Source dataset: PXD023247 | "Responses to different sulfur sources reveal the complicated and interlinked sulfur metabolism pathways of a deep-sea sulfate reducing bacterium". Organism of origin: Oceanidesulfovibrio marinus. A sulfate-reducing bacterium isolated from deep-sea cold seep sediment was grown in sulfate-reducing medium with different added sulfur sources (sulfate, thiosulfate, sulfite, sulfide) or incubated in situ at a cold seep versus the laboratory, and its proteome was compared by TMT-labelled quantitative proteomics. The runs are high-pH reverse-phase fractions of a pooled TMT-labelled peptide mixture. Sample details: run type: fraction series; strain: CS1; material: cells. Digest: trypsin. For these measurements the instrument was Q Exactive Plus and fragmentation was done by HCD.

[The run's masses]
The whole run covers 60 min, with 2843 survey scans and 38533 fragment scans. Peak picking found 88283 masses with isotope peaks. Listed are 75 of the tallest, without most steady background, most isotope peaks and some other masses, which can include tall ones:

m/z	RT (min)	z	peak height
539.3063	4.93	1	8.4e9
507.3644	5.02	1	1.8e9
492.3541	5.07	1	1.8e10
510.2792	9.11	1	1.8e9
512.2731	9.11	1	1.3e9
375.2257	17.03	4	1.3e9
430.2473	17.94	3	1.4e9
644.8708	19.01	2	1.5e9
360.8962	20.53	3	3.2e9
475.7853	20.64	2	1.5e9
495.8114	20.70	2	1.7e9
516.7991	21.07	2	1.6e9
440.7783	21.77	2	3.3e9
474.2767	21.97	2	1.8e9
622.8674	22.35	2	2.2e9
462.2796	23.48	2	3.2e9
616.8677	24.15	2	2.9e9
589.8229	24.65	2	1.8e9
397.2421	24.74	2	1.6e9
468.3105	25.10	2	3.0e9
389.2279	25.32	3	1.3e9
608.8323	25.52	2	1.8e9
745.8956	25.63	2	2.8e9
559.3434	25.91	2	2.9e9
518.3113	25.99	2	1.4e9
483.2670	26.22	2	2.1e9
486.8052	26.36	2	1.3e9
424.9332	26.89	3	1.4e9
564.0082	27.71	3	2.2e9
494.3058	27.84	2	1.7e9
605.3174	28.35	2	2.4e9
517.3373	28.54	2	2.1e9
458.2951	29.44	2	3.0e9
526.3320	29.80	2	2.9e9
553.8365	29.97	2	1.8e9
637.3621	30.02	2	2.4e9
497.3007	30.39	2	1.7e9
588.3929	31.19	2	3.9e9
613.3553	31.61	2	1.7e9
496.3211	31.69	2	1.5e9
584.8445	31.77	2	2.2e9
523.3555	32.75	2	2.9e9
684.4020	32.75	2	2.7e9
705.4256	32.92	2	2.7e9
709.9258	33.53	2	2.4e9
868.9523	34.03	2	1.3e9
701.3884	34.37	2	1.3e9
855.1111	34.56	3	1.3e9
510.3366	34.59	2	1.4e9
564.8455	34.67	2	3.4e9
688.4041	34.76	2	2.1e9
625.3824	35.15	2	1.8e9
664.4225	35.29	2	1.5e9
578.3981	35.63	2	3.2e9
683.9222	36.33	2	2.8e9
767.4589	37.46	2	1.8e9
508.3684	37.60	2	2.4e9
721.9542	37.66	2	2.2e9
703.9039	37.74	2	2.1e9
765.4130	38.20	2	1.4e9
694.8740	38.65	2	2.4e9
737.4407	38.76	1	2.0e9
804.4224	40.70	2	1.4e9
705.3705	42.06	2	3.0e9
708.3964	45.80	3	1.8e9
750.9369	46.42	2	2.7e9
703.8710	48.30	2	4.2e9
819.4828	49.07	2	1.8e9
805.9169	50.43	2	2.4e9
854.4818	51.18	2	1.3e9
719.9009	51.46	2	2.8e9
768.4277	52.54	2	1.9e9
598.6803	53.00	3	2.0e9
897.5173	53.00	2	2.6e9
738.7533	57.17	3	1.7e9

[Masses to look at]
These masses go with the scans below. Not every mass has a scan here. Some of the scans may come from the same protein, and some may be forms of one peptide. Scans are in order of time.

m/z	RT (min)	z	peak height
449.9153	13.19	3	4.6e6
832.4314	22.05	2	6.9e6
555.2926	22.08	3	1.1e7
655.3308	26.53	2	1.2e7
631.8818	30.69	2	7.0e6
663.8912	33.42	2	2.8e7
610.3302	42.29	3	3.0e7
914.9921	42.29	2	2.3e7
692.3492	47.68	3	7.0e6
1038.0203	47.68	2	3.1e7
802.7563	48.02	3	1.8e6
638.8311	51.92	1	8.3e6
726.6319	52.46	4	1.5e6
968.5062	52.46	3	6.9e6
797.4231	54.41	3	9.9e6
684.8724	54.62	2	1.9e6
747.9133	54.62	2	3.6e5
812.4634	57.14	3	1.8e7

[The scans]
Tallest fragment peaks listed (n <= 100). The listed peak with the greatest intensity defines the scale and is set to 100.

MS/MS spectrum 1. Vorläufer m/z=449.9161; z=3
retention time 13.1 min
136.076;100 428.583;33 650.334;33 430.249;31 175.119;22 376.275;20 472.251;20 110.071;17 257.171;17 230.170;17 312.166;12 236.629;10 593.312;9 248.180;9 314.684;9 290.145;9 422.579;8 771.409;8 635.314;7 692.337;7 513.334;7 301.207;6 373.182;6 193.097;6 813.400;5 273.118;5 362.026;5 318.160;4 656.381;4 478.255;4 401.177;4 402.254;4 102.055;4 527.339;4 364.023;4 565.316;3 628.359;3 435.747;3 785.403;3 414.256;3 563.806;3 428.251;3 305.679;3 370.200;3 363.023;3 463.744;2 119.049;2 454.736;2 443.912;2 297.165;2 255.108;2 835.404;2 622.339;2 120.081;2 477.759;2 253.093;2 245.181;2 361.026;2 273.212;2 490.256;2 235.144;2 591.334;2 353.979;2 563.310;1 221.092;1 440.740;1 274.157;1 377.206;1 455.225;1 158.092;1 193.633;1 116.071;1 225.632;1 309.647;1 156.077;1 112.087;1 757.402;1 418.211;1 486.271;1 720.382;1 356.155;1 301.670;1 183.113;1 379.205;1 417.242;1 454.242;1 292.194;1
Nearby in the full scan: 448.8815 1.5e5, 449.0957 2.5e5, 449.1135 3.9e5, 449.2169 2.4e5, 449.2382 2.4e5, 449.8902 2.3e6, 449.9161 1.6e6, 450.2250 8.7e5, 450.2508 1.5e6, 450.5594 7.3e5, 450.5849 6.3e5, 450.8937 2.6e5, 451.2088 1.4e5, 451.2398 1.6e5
Rank 1: (tmt)-M(ox)TLEDHK(tmt) [99%]
Protein: Uncharacterized protein (DQK91_01505, A0A6P1ZQ12)
What each peak is:
Imm-E	102.055
Imm-H	110.071
cleaved tag	230.170
y2^2+	257.171
y3-H2O^2+	305.679
y3^2+	314.684
y4-H2O^2+	370.200
y1	376.275
b1	377.206
y4^2+	379.205
b2-CH4SO	414.256
p-CH4SO^3+	428.583
y5^2+	435.747
p-H2O^3+	443.912
y6-NH3^2+	477.759
b2	478.255
y6^2+	486.271
y2	513.334
b3-CH4SO	527.339
b3	591.334
y3	628.359
b4-CH4SO	656.381
b4	720.382
y4	757.402
b5-CH4SO	771.409
b5	835.404

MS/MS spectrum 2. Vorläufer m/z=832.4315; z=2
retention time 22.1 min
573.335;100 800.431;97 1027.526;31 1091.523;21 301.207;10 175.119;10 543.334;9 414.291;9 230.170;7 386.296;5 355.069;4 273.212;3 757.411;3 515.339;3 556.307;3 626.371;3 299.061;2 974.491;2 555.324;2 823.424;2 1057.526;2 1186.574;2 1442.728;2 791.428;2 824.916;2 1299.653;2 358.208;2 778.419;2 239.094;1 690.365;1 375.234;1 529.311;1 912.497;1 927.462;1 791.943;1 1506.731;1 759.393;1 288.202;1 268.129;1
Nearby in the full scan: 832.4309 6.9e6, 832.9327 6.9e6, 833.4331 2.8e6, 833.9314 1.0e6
Rank 1: (tmt)-AIEM(ox)GGTADPTSIR [99%]
Protein: ABC transporter substrate-binding protein (E8L03_09815, A0ABX6NHM9)
What each peak is:
y1	175.119
cleaved tag	230.170
a1	273.212
y2	288.202
b1	301.207
y3-NH3	358.208
y3	375.234
a2	386.296
b2	414.291
a3	515.339
b3	543.334
y5-H2O	555.324
y5-NH3	556.307
y5	573.335
b4-CH4SO	626.371
b4	690.365
y7	759.393
p-CH4SO^2+	800.431
p-H2O^2+	823.424
b8-CH4SO	912.497
y10	974.491
b9-CH4SO	1027.526
y11-CH4SO	1057.526
b9	1091.523
y12-CH4SO	1186.574
y13-CH4SO	1299.653

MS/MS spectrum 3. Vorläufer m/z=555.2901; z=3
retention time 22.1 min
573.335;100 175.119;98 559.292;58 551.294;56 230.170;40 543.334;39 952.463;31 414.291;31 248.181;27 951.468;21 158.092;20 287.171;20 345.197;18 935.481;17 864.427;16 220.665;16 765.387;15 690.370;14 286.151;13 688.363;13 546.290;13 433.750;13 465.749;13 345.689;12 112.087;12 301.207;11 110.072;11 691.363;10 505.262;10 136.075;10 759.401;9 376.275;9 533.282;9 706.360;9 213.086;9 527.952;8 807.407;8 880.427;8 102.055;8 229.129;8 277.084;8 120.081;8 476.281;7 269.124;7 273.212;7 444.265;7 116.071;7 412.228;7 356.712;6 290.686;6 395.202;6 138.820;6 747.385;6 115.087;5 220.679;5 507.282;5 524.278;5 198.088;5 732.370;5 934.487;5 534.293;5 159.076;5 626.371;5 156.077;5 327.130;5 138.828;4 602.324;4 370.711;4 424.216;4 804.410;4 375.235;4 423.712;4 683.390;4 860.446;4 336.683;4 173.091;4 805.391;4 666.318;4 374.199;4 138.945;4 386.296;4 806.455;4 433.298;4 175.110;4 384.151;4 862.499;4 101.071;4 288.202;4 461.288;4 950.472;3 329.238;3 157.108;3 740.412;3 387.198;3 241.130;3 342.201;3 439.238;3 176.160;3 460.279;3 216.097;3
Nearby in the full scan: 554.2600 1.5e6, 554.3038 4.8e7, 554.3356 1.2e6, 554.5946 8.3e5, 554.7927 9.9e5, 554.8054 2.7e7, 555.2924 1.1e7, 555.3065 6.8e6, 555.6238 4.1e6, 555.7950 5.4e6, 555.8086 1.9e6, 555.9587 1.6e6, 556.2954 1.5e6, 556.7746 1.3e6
Same neutral mass as scan 2, in a different charge state and at about the same time. The peaks in common include scan 2's b2, b3, b4, y1, y2, y3, y5 and y7.
Rank 1: (tmt)-AIEM(ox)GGTADPTSIR [99%]
Protein: ABC transporter substrate-binding protein (E8L03_09815, A0ABX6NHM9)
What each peak is:
Imm-E	102.055
Imm-R-NH3	112.087
y1-H2O	157.108
y1-NH3	158.092
y1	175.119
internal GGT-H2O	198.088
internal GGT	216.097
cleaved tag	230.170
a1	273.212
y5^2+	287.171
y2	288.202
b1	301.207
y3	375.235
a2	386.296
b2	414.291
y4	476.281
b3	543.334
y5	573.335
b4-CH4SO	626.371
b5-CH4SO	683.390
y6	688.363
b4	690.370
b6-CH4SO	740.412
b5	747.385
y7	759.401
b6	804.410
y8	860.446
Probably co-isolated: (tmt)-DVDFTGAR [z=2] - b2 444.265, y5 551.294, b3 559.292, y6 666.318, b4 706.360, y7 765.387, b5 807.407, b6 864.427

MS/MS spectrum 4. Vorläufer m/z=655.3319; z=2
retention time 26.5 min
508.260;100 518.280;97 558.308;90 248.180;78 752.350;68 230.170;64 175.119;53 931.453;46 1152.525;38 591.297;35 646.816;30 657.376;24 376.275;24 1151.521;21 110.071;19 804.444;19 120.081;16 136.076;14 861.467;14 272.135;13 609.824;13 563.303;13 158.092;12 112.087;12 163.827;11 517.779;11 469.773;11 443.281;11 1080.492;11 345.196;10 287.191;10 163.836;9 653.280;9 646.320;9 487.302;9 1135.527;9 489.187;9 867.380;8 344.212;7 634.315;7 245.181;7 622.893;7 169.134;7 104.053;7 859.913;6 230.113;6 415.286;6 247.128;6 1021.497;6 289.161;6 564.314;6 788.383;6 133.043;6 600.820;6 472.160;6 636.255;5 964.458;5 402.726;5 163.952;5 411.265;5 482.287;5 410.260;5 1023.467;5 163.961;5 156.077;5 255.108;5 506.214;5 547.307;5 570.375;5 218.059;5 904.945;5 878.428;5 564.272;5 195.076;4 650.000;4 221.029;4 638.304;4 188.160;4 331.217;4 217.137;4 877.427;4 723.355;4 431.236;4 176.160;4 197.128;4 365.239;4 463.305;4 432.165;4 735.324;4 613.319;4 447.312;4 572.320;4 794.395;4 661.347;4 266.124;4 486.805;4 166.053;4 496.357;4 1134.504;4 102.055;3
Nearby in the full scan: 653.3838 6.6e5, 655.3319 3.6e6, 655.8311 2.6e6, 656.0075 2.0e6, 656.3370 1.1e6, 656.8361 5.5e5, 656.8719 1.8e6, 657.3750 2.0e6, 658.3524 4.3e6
Rank 1: (tmt)-GGVDVFGC(cam)NR [99%]
Protein: Glycosyltransferase (DQK91_03555, A0A6P1ZKB6)
What each peak is:
Imm-R-NH3	112.087
Imm-F	120.081
Imm-C(cam)	133.043
y1-NH3	158.092
y1	175.119
cleaved tag	230.170
y2-NH3	272.135
b1	287.191
y2	289.161
b2	344.212
a3	415.286
y3-NH3	432.165
b3	443.281
y4-NH3	489.187
y4	506.214
b4	558.308
y5-NH3	636.255
p-H2O^2+	646.320
p-NH3^2+	646.816
y5	653.280
b5	657.376
y6-NH3	735.324
y6	752.350
b6	804.444
b7	861.467
y7	867.380
b8	1021.497
y9	1023.467

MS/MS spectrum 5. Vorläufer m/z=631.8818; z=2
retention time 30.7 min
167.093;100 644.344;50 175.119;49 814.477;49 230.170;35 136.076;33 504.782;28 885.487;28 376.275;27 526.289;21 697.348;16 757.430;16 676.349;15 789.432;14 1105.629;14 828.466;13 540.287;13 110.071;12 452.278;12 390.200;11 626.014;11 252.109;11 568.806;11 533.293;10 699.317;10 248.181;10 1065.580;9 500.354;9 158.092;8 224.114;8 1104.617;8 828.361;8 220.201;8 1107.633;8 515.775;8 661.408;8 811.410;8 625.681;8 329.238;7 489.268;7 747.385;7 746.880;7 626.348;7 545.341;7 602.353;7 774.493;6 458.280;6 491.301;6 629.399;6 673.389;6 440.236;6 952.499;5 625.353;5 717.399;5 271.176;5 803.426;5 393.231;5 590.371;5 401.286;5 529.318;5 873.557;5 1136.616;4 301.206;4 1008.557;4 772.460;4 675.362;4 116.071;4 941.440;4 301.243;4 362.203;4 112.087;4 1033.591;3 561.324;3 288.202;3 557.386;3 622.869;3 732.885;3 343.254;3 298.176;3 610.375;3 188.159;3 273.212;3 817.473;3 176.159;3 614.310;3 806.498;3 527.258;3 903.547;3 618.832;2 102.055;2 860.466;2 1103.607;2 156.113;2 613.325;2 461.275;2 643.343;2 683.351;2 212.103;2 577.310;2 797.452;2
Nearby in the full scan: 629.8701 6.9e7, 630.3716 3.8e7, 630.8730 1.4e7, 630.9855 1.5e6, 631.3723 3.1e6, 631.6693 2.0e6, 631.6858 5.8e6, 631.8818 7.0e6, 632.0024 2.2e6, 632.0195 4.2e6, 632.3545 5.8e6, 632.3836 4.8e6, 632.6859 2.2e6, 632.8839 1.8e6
Rank 1: (tmt)-C(cam)VLAVDK(tmt) [90%]
Protein: ABC transporter substrate-binding protein (E8L03_09815, A0ABX6NHM9)
What each peak is:
cleaved tag	230.170
a1	362.203
y1	376.275
b1	390.200
a2	461.275
b2	489.268
y2	491.301
y3	590.371
b3	602.353
p-H2O^2+	622.869
y4	661.408
b4	673.389
b5	772.460
y5	774.493
y6	873.557
Probably co-isolated: (tmt)-YPADLYLEGSDQHR [z=3] - y1 175.119, y3 440.236, b3 561.324, b4 676.349, y6 699.317, b5 789.432, y7 828.361, y8 941.440, b6 952.499, b7 1065.580

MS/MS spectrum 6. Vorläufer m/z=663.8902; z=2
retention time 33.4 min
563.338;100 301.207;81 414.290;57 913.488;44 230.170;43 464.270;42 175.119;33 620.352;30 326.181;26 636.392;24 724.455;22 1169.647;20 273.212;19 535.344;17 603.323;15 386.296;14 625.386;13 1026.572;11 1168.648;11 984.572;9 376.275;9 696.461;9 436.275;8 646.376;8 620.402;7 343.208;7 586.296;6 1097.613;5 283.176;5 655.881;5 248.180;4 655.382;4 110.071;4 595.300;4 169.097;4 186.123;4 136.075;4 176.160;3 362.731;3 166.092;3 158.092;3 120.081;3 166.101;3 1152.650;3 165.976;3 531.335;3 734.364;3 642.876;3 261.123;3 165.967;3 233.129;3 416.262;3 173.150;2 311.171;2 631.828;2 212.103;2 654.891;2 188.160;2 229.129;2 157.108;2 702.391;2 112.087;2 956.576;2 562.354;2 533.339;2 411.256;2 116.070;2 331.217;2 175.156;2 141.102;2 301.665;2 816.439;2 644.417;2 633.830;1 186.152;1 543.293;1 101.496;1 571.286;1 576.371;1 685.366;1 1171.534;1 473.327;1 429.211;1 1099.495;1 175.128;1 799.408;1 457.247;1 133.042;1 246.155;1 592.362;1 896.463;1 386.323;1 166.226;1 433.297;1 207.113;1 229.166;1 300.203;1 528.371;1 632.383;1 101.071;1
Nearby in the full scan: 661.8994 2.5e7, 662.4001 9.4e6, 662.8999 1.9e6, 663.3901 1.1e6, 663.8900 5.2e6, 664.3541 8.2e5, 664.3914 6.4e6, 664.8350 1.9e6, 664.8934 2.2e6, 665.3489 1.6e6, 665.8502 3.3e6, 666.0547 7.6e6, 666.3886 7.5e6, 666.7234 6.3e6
Rank 1: (tmt)-ALPNVPYPAR [99%]
Protein: Glycosyltransferase (DQK91_03555, A0A6P1ZKB6)
What each peak is:
Imm-R-NH3	112.087
Imm-Y	136.075
internal PA-CO	141.102
y1-H2O	157.108
y1-NH3	158.092
internal PA	169.097
y1	175.119
internal PN	212.103
y2-NH3	229.129
cleaved tag	230.170
internal PY-CO	233.129
y2	246.155
internal PY	261.123
a1	273.212
b1	301.207
internal PNV	311.171
y3-NH3	326.181
y3	343.208
a2	386.296
b2	414.290
internal PYPA	429.211
y8^2+	457.247
internal PNVPY	571.286
y5-NH3	586.296
y5	603.323
b4	625.386
p-NH3^2+	655.382
p-NH3^2+ M+1	655.881
y6-NH3	685.366
a5	696.461
y6	702.391
b5	724.455
y7-NH3	799.408
y7	816.439
y8-NH3	896.463
y8	913.488
a7	956.576
b7	984.572
y9	1026.572
b9	1152.650

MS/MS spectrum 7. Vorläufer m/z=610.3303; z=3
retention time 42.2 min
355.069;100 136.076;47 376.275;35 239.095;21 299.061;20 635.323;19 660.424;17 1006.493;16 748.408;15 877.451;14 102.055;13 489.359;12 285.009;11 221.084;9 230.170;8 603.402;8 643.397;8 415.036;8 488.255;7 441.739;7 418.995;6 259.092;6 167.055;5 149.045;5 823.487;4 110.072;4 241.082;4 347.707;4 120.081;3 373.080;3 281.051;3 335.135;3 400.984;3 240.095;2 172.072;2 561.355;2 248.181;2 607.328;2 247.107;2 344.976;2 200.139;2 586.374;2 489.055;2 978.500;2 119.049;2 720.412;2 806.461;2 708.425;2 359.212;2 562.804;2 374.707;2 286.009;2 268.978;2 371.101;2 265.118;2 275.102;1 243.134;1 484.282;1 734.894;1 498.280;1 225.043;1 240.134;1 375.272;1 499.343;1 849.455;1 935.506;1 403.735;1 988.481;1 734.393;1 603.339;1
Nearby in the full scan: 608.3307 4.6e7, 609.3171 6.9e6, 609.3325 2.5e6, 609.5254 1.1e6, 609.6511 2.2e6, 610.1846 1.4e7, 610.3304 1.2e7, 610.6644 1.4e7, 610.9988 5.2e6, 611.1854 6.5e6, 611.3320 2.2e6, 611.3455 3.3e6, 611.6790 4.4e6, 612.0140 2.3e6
Rank 1: (tmt)-EEFIEEYGNLK(tmt) [99%]
Protein: Uncharacterized protein (DQK91_01505, A0A6P1ZQ12)
What each peak is:
Imm-E	102.055
Imm-F	120.081
Imm-Y	136.076
internal GN	172.072
cleaved tag	230.170
internal EE-H2O	241.082
internal IE	243.134
internal EE	259.092
internal YGN	335.135
b1	359.212
y1	376.275
y5-NH3^2+	403.735
b2	488.255
y2	489.359
y3-NH3	586.374
y3	603.402
a3	607.328
b3	635.323
y4-NH3	643.397
y4	660.424
a4	720.412
b4	748.408
y5-NH3	806.461
y5	823.487
a5	849.455
b5	877.451
y6-NH3	935.506
a6	978.500
b6-H2O	988.481
b6	1006.493

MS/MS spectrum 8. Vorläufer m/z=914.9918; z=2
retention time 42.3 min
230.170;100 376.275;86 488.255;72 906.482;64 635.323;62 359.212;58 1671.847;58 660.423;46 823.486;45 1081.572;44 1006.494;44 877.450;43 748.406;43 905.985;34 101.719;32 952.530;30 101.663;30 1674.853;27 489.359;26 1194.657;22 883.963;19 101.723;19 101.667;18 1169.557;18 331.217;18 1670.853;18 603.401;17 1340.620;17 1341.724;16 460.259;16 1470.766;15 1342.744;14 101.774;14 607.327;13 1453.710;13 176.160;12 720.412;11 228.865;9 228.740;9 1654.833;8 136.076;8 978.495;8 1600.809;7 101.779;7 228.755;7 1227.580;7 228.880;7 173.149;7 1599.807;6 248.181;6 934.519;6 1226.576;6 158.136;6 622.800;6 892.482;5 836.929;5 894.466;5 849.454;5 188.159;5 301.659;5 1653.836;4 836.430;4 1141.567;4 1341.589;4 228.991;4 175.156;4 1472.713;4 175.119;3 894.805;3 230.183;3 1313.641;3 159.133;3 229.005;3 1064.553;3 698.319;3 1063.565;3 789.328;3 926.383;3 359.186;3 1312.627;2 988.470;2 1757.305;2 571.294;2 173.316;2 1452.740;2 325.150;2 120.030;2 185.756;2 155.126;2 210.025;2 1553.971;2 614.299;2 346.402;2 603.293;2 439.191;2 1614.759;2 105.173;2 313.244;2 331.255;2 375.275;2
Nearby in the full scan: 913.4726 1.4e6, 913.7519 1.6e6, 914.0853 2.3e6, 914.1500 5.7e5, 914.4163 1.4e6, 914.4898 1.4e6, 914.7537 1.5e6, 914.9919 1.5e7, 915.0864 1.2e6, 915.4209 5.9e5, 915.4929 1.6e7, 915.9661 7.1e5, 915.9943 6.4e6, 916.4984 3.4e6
Same neutral mass as scan 7, in a different charge state and at about the same time. Recurring here: that scan's b4, b5, b6, y1, y2, y3, y4 and y5.
Rank 1: (tmt)-EEFIEEYGNLK(tmt) [99%]
Protein: Uncharacterized protein (DQK91_01505, A0A6P1ZQ12)
What each peak is:
Imm-Y	136.076
cleaved tag	230.170
a1	331.217
b1	359.212
y1	376.275
a2	460.259
b2	488.255
y2	489.359
y3	603.401
a3	607.327
b3	635.323
y4	660.423
a4	720.412
b4	748.406
y5	823.486
a5	849.454
b5	877.450
p-H2O^2+	905.985
p-NH3^2+	906.482
y6-H2O	934.519
y6	952.530
a6	978.495
b6	1006.494
y7-H2O	1063.565
y7-NH3	1064.553
y7	1081.572
a7	1141.567
b7	1169.557
y8	1194.657
b8	1226.576
b8 M+1	1227.580
a9	1312.627
a9 M+1	1313.641
b9	1340.620
y9	1341.724
b10	1453.710
y10	1470.766

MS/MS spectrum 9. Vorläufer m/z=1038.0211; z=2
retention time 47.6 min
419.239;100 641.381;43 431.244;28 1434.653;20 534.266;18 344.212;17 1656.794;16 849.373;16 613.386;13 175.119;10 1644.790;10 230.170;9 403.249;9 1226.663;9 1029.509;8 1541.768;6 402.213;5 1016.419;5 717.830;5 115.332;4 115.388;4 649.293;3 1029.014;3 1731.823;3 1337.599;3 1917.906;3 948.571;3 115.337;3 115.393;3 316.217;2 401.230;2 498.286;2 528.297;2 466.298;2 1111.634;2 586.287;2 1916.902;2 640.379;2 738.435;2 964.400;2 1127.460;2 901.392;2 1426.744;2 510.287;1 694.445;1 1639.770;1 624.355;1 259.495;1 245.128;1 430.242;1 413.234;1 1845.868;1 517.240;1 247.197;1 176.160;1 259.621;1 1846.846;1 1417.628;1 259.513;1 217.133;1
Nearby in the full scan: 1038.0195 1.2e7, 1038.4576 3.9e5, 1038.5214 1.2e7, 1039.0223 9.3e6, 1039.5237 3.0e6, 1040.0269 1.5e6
Rank 1: (tmt)-NSPLPPLYDAEDDPFR [99%]
Protein: Uncharacterized protein (DQK91_04825, A0A6P1ZK67)
What each peak is:
y1	175.119
internal PF-CO	217.133
cleaved tag	230.170
internal PF	245.128
a1	316.217
b1	344.212
y3-H2O	401.230
y3-NH3	402.213
a2	403.249
b2-H2O	413.234
y3	419.239
b2	431.244
b3-H2O	510.287
y4-NH3	517.240
b3	528.297
y4	534.266
internal PPLYD	586.287
a4	613.386
b4-NH3	624.355
b4	641.381
y5	649.293
y12^2+	717.830
b5	738.435
y7	849.373
b7	948.571
y8	964.400
p-H2O^2+	1029.014
p-NH3^2+	1029.509
b8	1111.634
y9	1127.460
b9	1226.663
y11	1337.599
y12-NH3	1417.628
b11	1426.744
y12	1434.653
b12	1541.768
b13-NH3	1639.770
y14	1644.790
b13	1656.794
y15	1731.823

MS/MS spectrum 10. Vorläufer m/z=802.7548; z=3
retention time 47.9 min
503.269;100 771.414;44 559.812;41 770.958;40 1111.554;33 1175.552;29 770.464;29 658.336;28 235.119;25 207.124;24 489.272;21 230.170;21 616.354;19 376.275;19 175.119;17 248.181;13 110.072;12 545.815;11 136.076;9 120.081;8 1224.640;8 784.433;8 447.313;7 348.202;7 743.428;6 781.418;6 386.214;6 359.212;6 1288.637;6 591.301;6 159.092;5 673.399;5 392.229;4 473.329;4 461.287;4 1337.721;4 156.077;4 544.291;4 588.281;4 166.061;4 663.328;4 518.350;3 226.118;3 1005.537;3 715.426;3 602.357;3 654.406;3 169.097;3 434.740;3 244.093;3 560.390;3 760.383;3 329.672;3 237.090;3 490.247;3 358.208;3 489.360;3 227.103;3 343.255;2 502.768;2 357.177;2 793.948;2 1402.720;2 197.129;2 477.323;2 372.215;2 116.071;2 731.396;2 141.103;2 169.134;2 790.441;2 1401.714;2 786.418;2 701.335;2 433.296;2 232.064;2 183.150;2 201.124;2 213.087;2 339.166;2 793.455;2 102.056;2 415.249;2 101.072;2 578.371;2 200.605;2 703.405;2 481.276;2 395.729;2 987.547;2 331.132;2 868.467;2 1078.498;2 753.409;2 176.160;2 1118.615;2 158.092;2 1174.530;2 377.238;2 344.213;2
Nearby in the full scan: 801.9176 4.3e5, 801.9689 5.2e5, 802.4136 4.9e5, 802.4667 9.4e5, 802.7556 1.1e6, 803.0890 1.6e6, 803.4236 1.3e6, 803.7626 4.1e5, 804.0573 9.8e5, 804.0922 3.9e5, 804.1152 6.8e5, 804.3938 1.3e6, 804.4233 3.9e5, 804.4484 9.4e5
Rank 1: (tmt)-NAENIPHLLPALEQM(ox)WER [99%]
Protein: Glycosyltransferase (DQK91_03555, A0A6P1ZKB6)
What each peak is:
Imm-Q	101.072
Imm-E	102.056
Imm-H	110.072
internal PA-CO	141.103
y1-NH3	158.092
Imm-W	159.092
internal PA	169.097
y1	175.119
internal PH-CO	207.124
cleaved tag	230.170
internal PH	235.119
internal EN	244.093
internal ENI-H2O	339.166
b1	344.213
internal IPH	348.202
internal ENI	357.177
b2	415.249
internal IPHL	461.287
b7^2+	503.269
b3	544.291
b8^2+	559.812
y9^2+	588.281
b9^2+	616.354
b4	658.336
y5-CH4SO	701.335
a5	743.428
b5-H2O	753.409
b5	771.414
p-CH4SO^3+	781.418
b6	868.467
b7	1005.537
y8	1078.498
y9-CH4SO	1111.554
b8	1118.615
y9	1175.552
y10-CH4SO	1224.640
y10	1288.637
y11-CH4SO	1337.721
y11	1401.714
y11 M+1	1402.720

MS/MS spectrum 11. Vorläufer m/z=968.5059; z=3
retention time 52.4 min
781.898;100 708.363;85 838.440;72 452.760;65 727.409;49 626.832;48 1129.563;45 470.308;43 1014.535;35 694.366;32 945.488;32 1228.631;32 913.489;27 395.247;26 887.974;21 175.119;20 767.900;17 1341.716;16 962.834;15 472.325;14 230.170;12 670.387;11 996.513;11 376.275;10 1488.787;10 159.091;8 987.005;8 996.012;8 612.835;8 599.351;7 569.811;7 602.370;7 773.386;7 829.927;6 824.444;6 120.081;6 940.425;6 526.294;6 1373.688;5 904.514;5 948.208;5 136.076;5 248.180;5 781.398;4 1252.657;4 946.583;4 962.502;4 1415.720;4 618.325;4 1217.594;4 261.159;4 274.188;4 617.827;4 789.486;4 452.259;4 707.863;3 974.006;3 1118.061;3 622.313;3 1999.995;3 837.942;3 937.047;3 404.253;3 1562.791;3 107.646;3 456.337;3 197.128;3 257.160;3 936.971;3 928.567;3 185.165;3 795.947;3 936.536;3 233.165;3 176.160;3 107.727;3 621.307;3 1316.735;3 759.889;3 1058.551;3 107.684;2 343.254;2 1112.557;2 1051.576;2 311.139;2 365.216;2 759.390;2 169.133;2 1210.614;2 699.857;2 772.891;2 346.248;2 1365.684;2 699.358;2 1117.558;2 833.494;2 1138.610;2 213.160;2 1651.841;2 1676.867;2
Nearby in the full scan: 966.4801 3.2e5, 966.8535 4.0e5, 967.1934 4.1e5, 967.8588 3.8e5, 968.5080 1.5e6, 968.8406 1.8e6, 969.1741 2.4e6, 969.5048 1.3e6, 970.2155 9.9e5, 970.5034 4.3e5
Rank 1: (tmt)-SK(tmt)DDFSNYFLVDTWGAEPVVR [99%]
Protein: Uncharacterized protein (DQK91_01505, A0A6P1ZQ12)
What each peak is:
Imm-F	120.081
Imm-Y	136.076
Imm-W	159.091
internal PV-CO	169.133
y1	175.119
internal LV-CO	185.165
internal PV	197.128
internal LV	213.160
cleaved tag	230.170
internal FL-CO	233.165
y2-NH3	257.160
internal FL	261.159
y2	274.188
internal YF	311.139
b3^2+	395.247
b4^2+	452.760
y4	470.308
b5^2+	526.294
b6^2+	569.811
y5	599.351
b7-H2O^2+	617.827
b7-NH3^2+	618.325
b7^2+	626.832
y6	670.387
b8-H2O^2+	699.358
b8-H2O^2+ M+1	699.857
b8^2+	708.363
y7	727.409
b9-H2O^2+	772.891
b9-NH3^2+	773.386
b9^2+	781.898
b3	789.486
b10-NH3^2+	829.927
b10^2+	838.440
b11^2+	887.974
b4	904.514
y8	913.489
b12-NH3^2+	936.971
b12^2+	945.488
p-H2O^3+	962.502
p-NH3^3+	962.834
b13-H2O^2+	987.005
b13^2+	996.012
b13^2+ M+1	996.513
y9	1014.535
b5	1051.576
b15^2+	1117.558
b15^2+ M+1	1118.061
y10	1129.563
b6	1138.610
y11-H2O	1210.614
b17^2+	1217.594
y11	1228.631
b7	1252.657
y12	1341.716
b8	1415.720
y13	1488.787
b9	1562.791
y14	1651.841
y17	1999.995

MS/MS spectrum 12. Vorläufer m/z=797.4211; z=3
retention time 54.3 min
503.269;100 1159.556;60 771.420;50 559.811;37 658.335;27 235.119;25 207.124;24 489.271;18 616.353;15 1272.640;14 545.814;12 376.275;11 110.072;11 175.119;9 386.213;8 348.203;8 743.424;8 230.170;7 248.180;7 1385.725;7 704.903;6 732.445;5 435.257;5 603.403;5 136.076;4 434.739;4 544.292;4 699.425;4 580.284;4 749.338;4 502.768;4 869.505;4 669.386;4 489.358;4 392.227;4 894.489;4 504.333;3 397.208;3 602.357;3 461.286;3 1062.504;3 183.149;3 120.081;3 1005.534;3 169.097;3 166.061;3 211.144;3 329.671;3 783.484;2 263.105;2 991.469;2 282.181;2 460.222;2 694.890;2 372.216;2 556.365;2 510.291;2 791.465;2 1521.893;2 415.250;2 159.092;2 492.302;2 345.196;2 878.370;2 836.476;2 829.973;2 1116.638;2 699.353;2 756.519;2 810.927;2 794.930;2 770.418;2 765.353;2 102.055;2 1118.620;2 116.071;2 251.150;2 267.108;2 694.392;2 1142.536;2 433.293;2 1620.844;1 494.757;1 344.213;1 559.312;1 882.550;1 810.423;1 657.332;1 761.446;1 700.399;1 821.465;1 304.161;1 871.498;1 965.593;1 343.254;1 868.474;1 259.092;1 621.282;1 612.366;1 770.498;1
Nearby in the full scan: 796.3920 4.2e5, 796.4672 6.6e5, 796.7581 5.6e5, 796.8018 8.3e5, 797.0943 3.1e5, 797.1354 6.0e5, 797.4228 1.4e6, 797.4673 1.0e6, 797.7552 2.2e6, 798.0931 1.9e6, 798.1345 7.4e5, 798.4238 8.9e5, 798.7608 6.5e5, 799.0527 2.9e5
Relative to scan 10, this peptide measures about 16.00 Da lighter. The peaks in common include that scan's b5, b6, b7, b7^2+, b8, b8^2+, b9^2+ and y1. Moved by the same mass, divided by the ion's charge: that scan's y8 to 1062.504, y9 to 1159.556, y9^2+ to 580.284, y10 to 1272.640, y11 to 1385.725.
Rank 1: (tmt)-NAENIPHLLPALEQMWER [99%]
Protein: Glycosyltransferase (DQK91_03555, A0A6P1ZKB6)
What each peak is:
Imm-E	102.055
Imm-H	110.072
Imm-W	159.092
internal PA	169.097
y1	175.119
internal IP-CO	183.149
internal PH-CO	207.124
internal IP	211.144
cleaved tag	230.170
internal PH	235.119
internal HL	251.150
internal LPA	282.181
y2	304.161
b1	344.213
internal IPH	348.203
b2	415.250
internal IPHL	461.286
b7-NH3^2+	494.757
b7^2+	503.269
b3	544.292
b8^2+	559.811
y9^2+	580.284
b9^2+	616.353
y4	621.282
b4	658.335
b11^2+	700.399
a5	743.424
y5	749.338
b5	771.420
y13^2+	810.423
y13^2+ M+1	810.927
b13^2+	821.465
b6	868.474
y7	991.469
b7	1005.534
y8	1062.504
b8	1118.620
y9-NH3	1142.536
y9	1159.556
y10	1272.640
y11	1385.725

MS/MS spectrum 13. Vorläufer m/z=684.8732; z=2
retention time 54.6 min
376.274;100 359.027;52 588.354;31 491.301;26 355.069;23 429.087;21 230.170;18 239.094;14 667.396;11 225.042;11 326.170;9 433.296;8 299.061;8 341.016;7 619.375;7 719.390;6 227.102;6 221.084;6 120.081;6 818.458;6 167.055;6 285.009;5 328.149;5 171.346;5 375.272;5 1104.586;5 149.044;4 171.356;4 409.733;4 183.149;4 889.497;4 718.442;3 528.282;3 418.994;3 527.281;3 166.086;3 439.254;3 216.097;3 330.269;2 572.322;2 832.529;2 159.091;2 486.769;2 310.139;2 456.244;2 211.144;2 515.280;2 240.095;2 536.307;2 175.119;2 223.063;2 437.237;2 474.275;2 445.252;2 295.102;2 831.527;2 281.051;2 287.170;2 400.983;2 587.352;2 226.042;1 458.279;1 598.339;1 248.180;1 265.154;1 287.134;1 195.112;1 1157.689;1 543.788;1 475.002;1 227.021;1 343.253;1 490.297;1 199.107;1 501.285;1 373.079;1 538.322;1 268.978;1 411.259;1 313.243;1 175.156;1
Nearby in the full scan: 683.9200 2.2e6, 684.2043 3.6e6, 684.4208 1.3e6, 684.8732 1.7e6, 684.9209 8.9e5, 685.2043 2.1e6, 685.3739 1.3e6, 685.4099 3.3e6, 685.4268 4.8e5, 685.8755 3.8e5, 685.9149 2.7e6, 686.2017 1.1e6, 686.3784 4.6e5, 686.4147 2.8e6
Rank 1: (tmt)-IDNFVATGGVF [90%]
Protein: ABC transporter substrate-binding protein (E8L03_09815, A0ABX6NHM9)
What each peak is:
Imm-F	120.081
y1	166.086
cleaved tag	230.170
y2	265.154
b1	343.253
b2	458.279
b3	572.322
b4	719.390
b5	818.458
b6	889.497
b9	1104.586

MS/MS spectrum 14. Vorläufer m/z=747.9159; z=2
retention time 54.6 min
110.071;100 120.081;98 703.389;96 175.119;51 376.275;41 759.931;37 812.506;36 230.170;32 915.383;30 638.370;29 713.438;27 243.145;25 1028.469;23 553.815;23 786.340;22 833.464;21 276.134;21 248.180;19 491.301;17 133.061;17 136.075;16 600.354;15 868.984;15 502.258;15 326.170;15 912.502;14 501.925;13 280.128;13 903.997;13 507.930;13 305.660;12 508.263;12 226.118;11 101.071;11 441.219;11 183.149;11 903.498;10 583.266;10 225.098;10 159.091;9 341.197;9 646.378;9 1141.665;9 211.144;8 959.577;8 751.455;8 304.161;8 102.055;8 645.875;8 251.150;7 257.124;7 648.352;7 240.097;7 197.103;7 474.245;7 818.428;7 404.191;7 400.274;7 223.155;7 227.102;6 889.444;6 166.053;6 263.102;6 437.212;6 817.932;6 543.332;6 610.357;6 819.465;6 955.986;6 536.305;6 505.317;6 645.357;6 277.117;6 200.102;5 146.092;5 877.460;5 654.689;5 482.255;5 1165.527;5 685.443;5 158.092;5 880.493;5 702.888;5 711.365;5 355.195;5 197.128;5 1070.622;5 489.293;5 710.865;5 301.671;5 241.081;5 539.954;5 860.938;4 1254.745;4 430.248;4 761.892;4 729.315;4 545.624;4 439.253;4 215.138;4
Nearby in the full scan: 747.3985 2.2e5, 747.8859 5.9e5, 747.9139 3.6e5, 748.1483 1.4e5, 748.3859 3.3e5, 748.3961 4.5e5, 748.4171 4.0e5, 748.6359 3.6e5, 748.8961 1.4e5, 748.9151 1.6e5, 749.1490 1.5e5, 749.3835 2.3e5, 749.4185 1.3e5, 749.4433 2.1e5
Rank 1: (tmt)-AEIGIVFQQFN [85%]; or other [15%]
Protein: Amino acid ABC transporter ATP-binding protein (DQK91_12570, A0A6P1ZG54)
What each peak is:
Imm-Q	101.071
Imm-E	102.055
Imm-F	120.081
y1	133.061
cleaved tag	230.170
y2-NH3	263.102
y2	280.128
b2	430.248
b3	543.332
b4	600.354
a5	685.443
b5	713.438
b6	812.506
b7	959.577

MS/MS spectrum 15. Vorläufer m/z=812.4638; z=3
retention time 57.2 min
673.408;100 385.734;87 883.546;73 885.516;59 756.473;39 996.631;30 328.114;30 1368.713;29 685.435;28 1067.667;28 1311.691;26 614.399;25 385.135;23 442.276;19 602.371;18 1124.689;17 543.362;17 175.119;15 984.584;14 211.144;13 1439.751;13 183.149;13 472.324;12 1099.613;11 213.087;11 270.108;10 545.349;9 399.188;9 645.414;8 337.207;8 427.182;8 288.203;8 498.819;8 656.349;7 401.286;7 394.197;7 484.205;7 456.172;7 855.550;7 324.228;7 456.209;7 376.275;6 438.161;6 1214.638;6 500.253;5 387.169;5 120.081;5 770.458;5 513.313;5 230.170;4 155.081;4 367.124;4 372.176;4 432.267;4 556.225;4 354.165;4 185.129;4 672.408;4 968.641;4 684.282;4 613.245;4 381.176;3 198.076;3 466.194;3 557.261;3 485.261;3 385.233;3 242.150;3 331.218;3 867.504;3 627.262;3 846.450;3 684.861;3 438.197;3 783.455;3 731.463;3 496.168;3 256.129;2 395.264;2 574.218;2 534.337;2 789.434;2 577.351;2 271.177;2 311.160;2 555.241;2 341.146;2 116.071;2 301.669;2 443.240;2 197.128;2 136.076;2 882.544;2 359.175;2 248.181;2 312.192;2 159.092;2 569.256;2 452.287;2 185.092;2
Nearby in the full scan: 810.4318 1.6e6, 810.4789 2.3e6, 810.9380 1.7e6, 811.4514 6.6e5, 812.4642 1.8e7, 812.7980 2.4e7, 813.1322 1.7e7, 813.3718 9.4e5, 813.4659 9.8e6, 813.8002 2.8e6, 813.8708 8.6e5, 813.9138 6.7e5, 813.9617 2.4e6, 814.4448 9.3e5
Rank 1: (tmt)-TTLGAPLLAGPDDVEAAAAAILR [99%]
Protein: Sirohydrochlorin cobaltochelatase (E8L03_00305, A0ABX6NBB2)
What each peak is:
internal GP	155.081
y1	175.119
internal PL-CO	183.149
internal PD-CO	185.092
internal LA	185.129
internal PL	211.144
internal PD	213.087
cleaved tag	230.170
internal LGA	242.150
internal GPD	270.108
y2-NH3	271.177
y2	288.203
internal PLL	324.228
internal PDD	328.114
b1	331.218
internal AGPD	341.146
internal GPDD	385.135
internal APLL	395.264
y3	401.286
internal PDDV	427.182
b2	432.267
internal PLLAG	452.287
y4	472.324
y5	543.362
b3	545.349
internal PDDVE	556.225
b4	602.371
y6	614.399
internal PDDVEA	627.262
a5	645.414
y13^2+	656.349
b5	673.408
y14^2+	684.861
y7	685.435
y8	756.473
b6	770.458
a7	855.550
y9-H2O	867.504
b7	883.546
y9	885.516
a8	968.641
y10	984.584
b8	996.631
b9	1067.667
y11	1099.613
b10	1124.689
y12	1214.638
y13	1311.691
y14	1368.713
y15	1439.751

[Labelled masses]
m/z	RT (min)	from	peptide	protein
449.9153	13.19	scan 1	(tmt)-M(ox)TLEDHK(tmt)	Uncharacterized protein (A0A6P1ZQ12)
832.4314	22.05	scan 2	(tmt)-AIEM(ox)GGTADPTSIR	ABC transporter substrate-binding protein (A0ABX6NHM9)
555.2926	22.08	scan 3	(tmt)-AIEM(ox)GGTADPTSIR	ABC transporter substrate-binding protein (A0ABX6NHM9)
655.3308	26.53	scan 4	(tmt)-GGVDVFGC(cam)NR	Glycosyltransferase (A0A6P1ZKB6)
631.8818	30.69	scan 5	(tmt)-C(cam)VLAVDK(tmt)	ABC transporter substrate-binding protein (A0ABX6NHM9)
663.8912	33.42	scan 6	(tmt)-ALPNVPYPAR	Glycosyltransferase (A0A6P1ZKB6)
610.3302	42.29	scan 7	(tmt)-EEFIEEYGNLK(tmt)	Uncharacterized protein (A0A6P1ZQ12)
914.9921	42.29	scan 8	(tmt)-EEFIEEYGNLK(tmt)	Uncharacterized protein (A0A6P1ZQ12)
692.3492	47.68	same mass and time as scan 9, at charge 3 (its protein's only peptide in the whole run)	(tmt)-NSPLPPLYDAEDDPFR	Uncharacterized protein (A0A6P1ZK67) (rests on one peptide)
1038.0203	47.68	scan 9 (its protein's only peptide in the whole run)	(tmt)-NSPLPPLYDAEDDPFR	Uncharacterized protein (A0A6P1ZK67) (rests on one peptide)
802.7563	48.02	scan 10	(tmt)-NAENIPHLLPALEQM(ox)WER	Glycosyltransferase (A0A6P1ZKB6)
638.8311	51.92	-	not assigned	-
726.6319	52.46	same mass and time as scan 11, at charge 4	(tmt)-SK(tmt)DDFSNYFLVDTWGAEPVVR	Uncharacterized protein (A0A6P1ZQ12)
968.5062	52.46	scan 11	(tmt)-SK(tmt)DDFSNYFLVDTWGAEPVVR	Uncharacterized protein (A0A6P1ZQ12)
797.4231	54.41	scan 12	(tmt)-NAENIPHLLPALEQMWER	Glycosyltransferase (A0A6P1ZKB6)
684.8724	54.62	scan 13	(tmt)-IDNFVATGGVF	ABC transporter substrate-binding protein (A0ABX6NHM9)
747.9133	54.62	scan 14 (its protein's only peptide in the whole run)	(tmt)-AEIGIVFQQFN	Amino acid ABC transporter ATP-binding protein (A0A6P1ZG54) (rests on one peptide)
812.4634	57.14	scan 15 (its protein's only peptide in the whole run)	(tmt)-TTLGAPLLAGPDDVEAAAAAILR	Sirohydrochlorin cobaltochelatase (A0ABX6NBB2) (rests on one peptide)

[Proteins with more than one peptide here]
- Scans 1, 7, 8 and 11: 3 peptides of Uncharacterized protein (DQK91_01505, A0A6P1ZQ12). These scans cover residues 1-7, 41-61 and 84-94 of its 113 residues.
- Scans 2, 3, 5 and 13: 3 peptides of ABC transporter substrate-binding protein (E8L03_09815, A0ABX6NHM9). These scans cover residues 80-86, 320-333 and 339-349 of its 378 residues.
- Scans 4, 6, 10 and 12: 3 peptides of Glycosyltransferase (DQK91_03555, A0A6P1ZKB6). These scans cover residues 18-35, 60-69 and 159-168 of its 325 residues.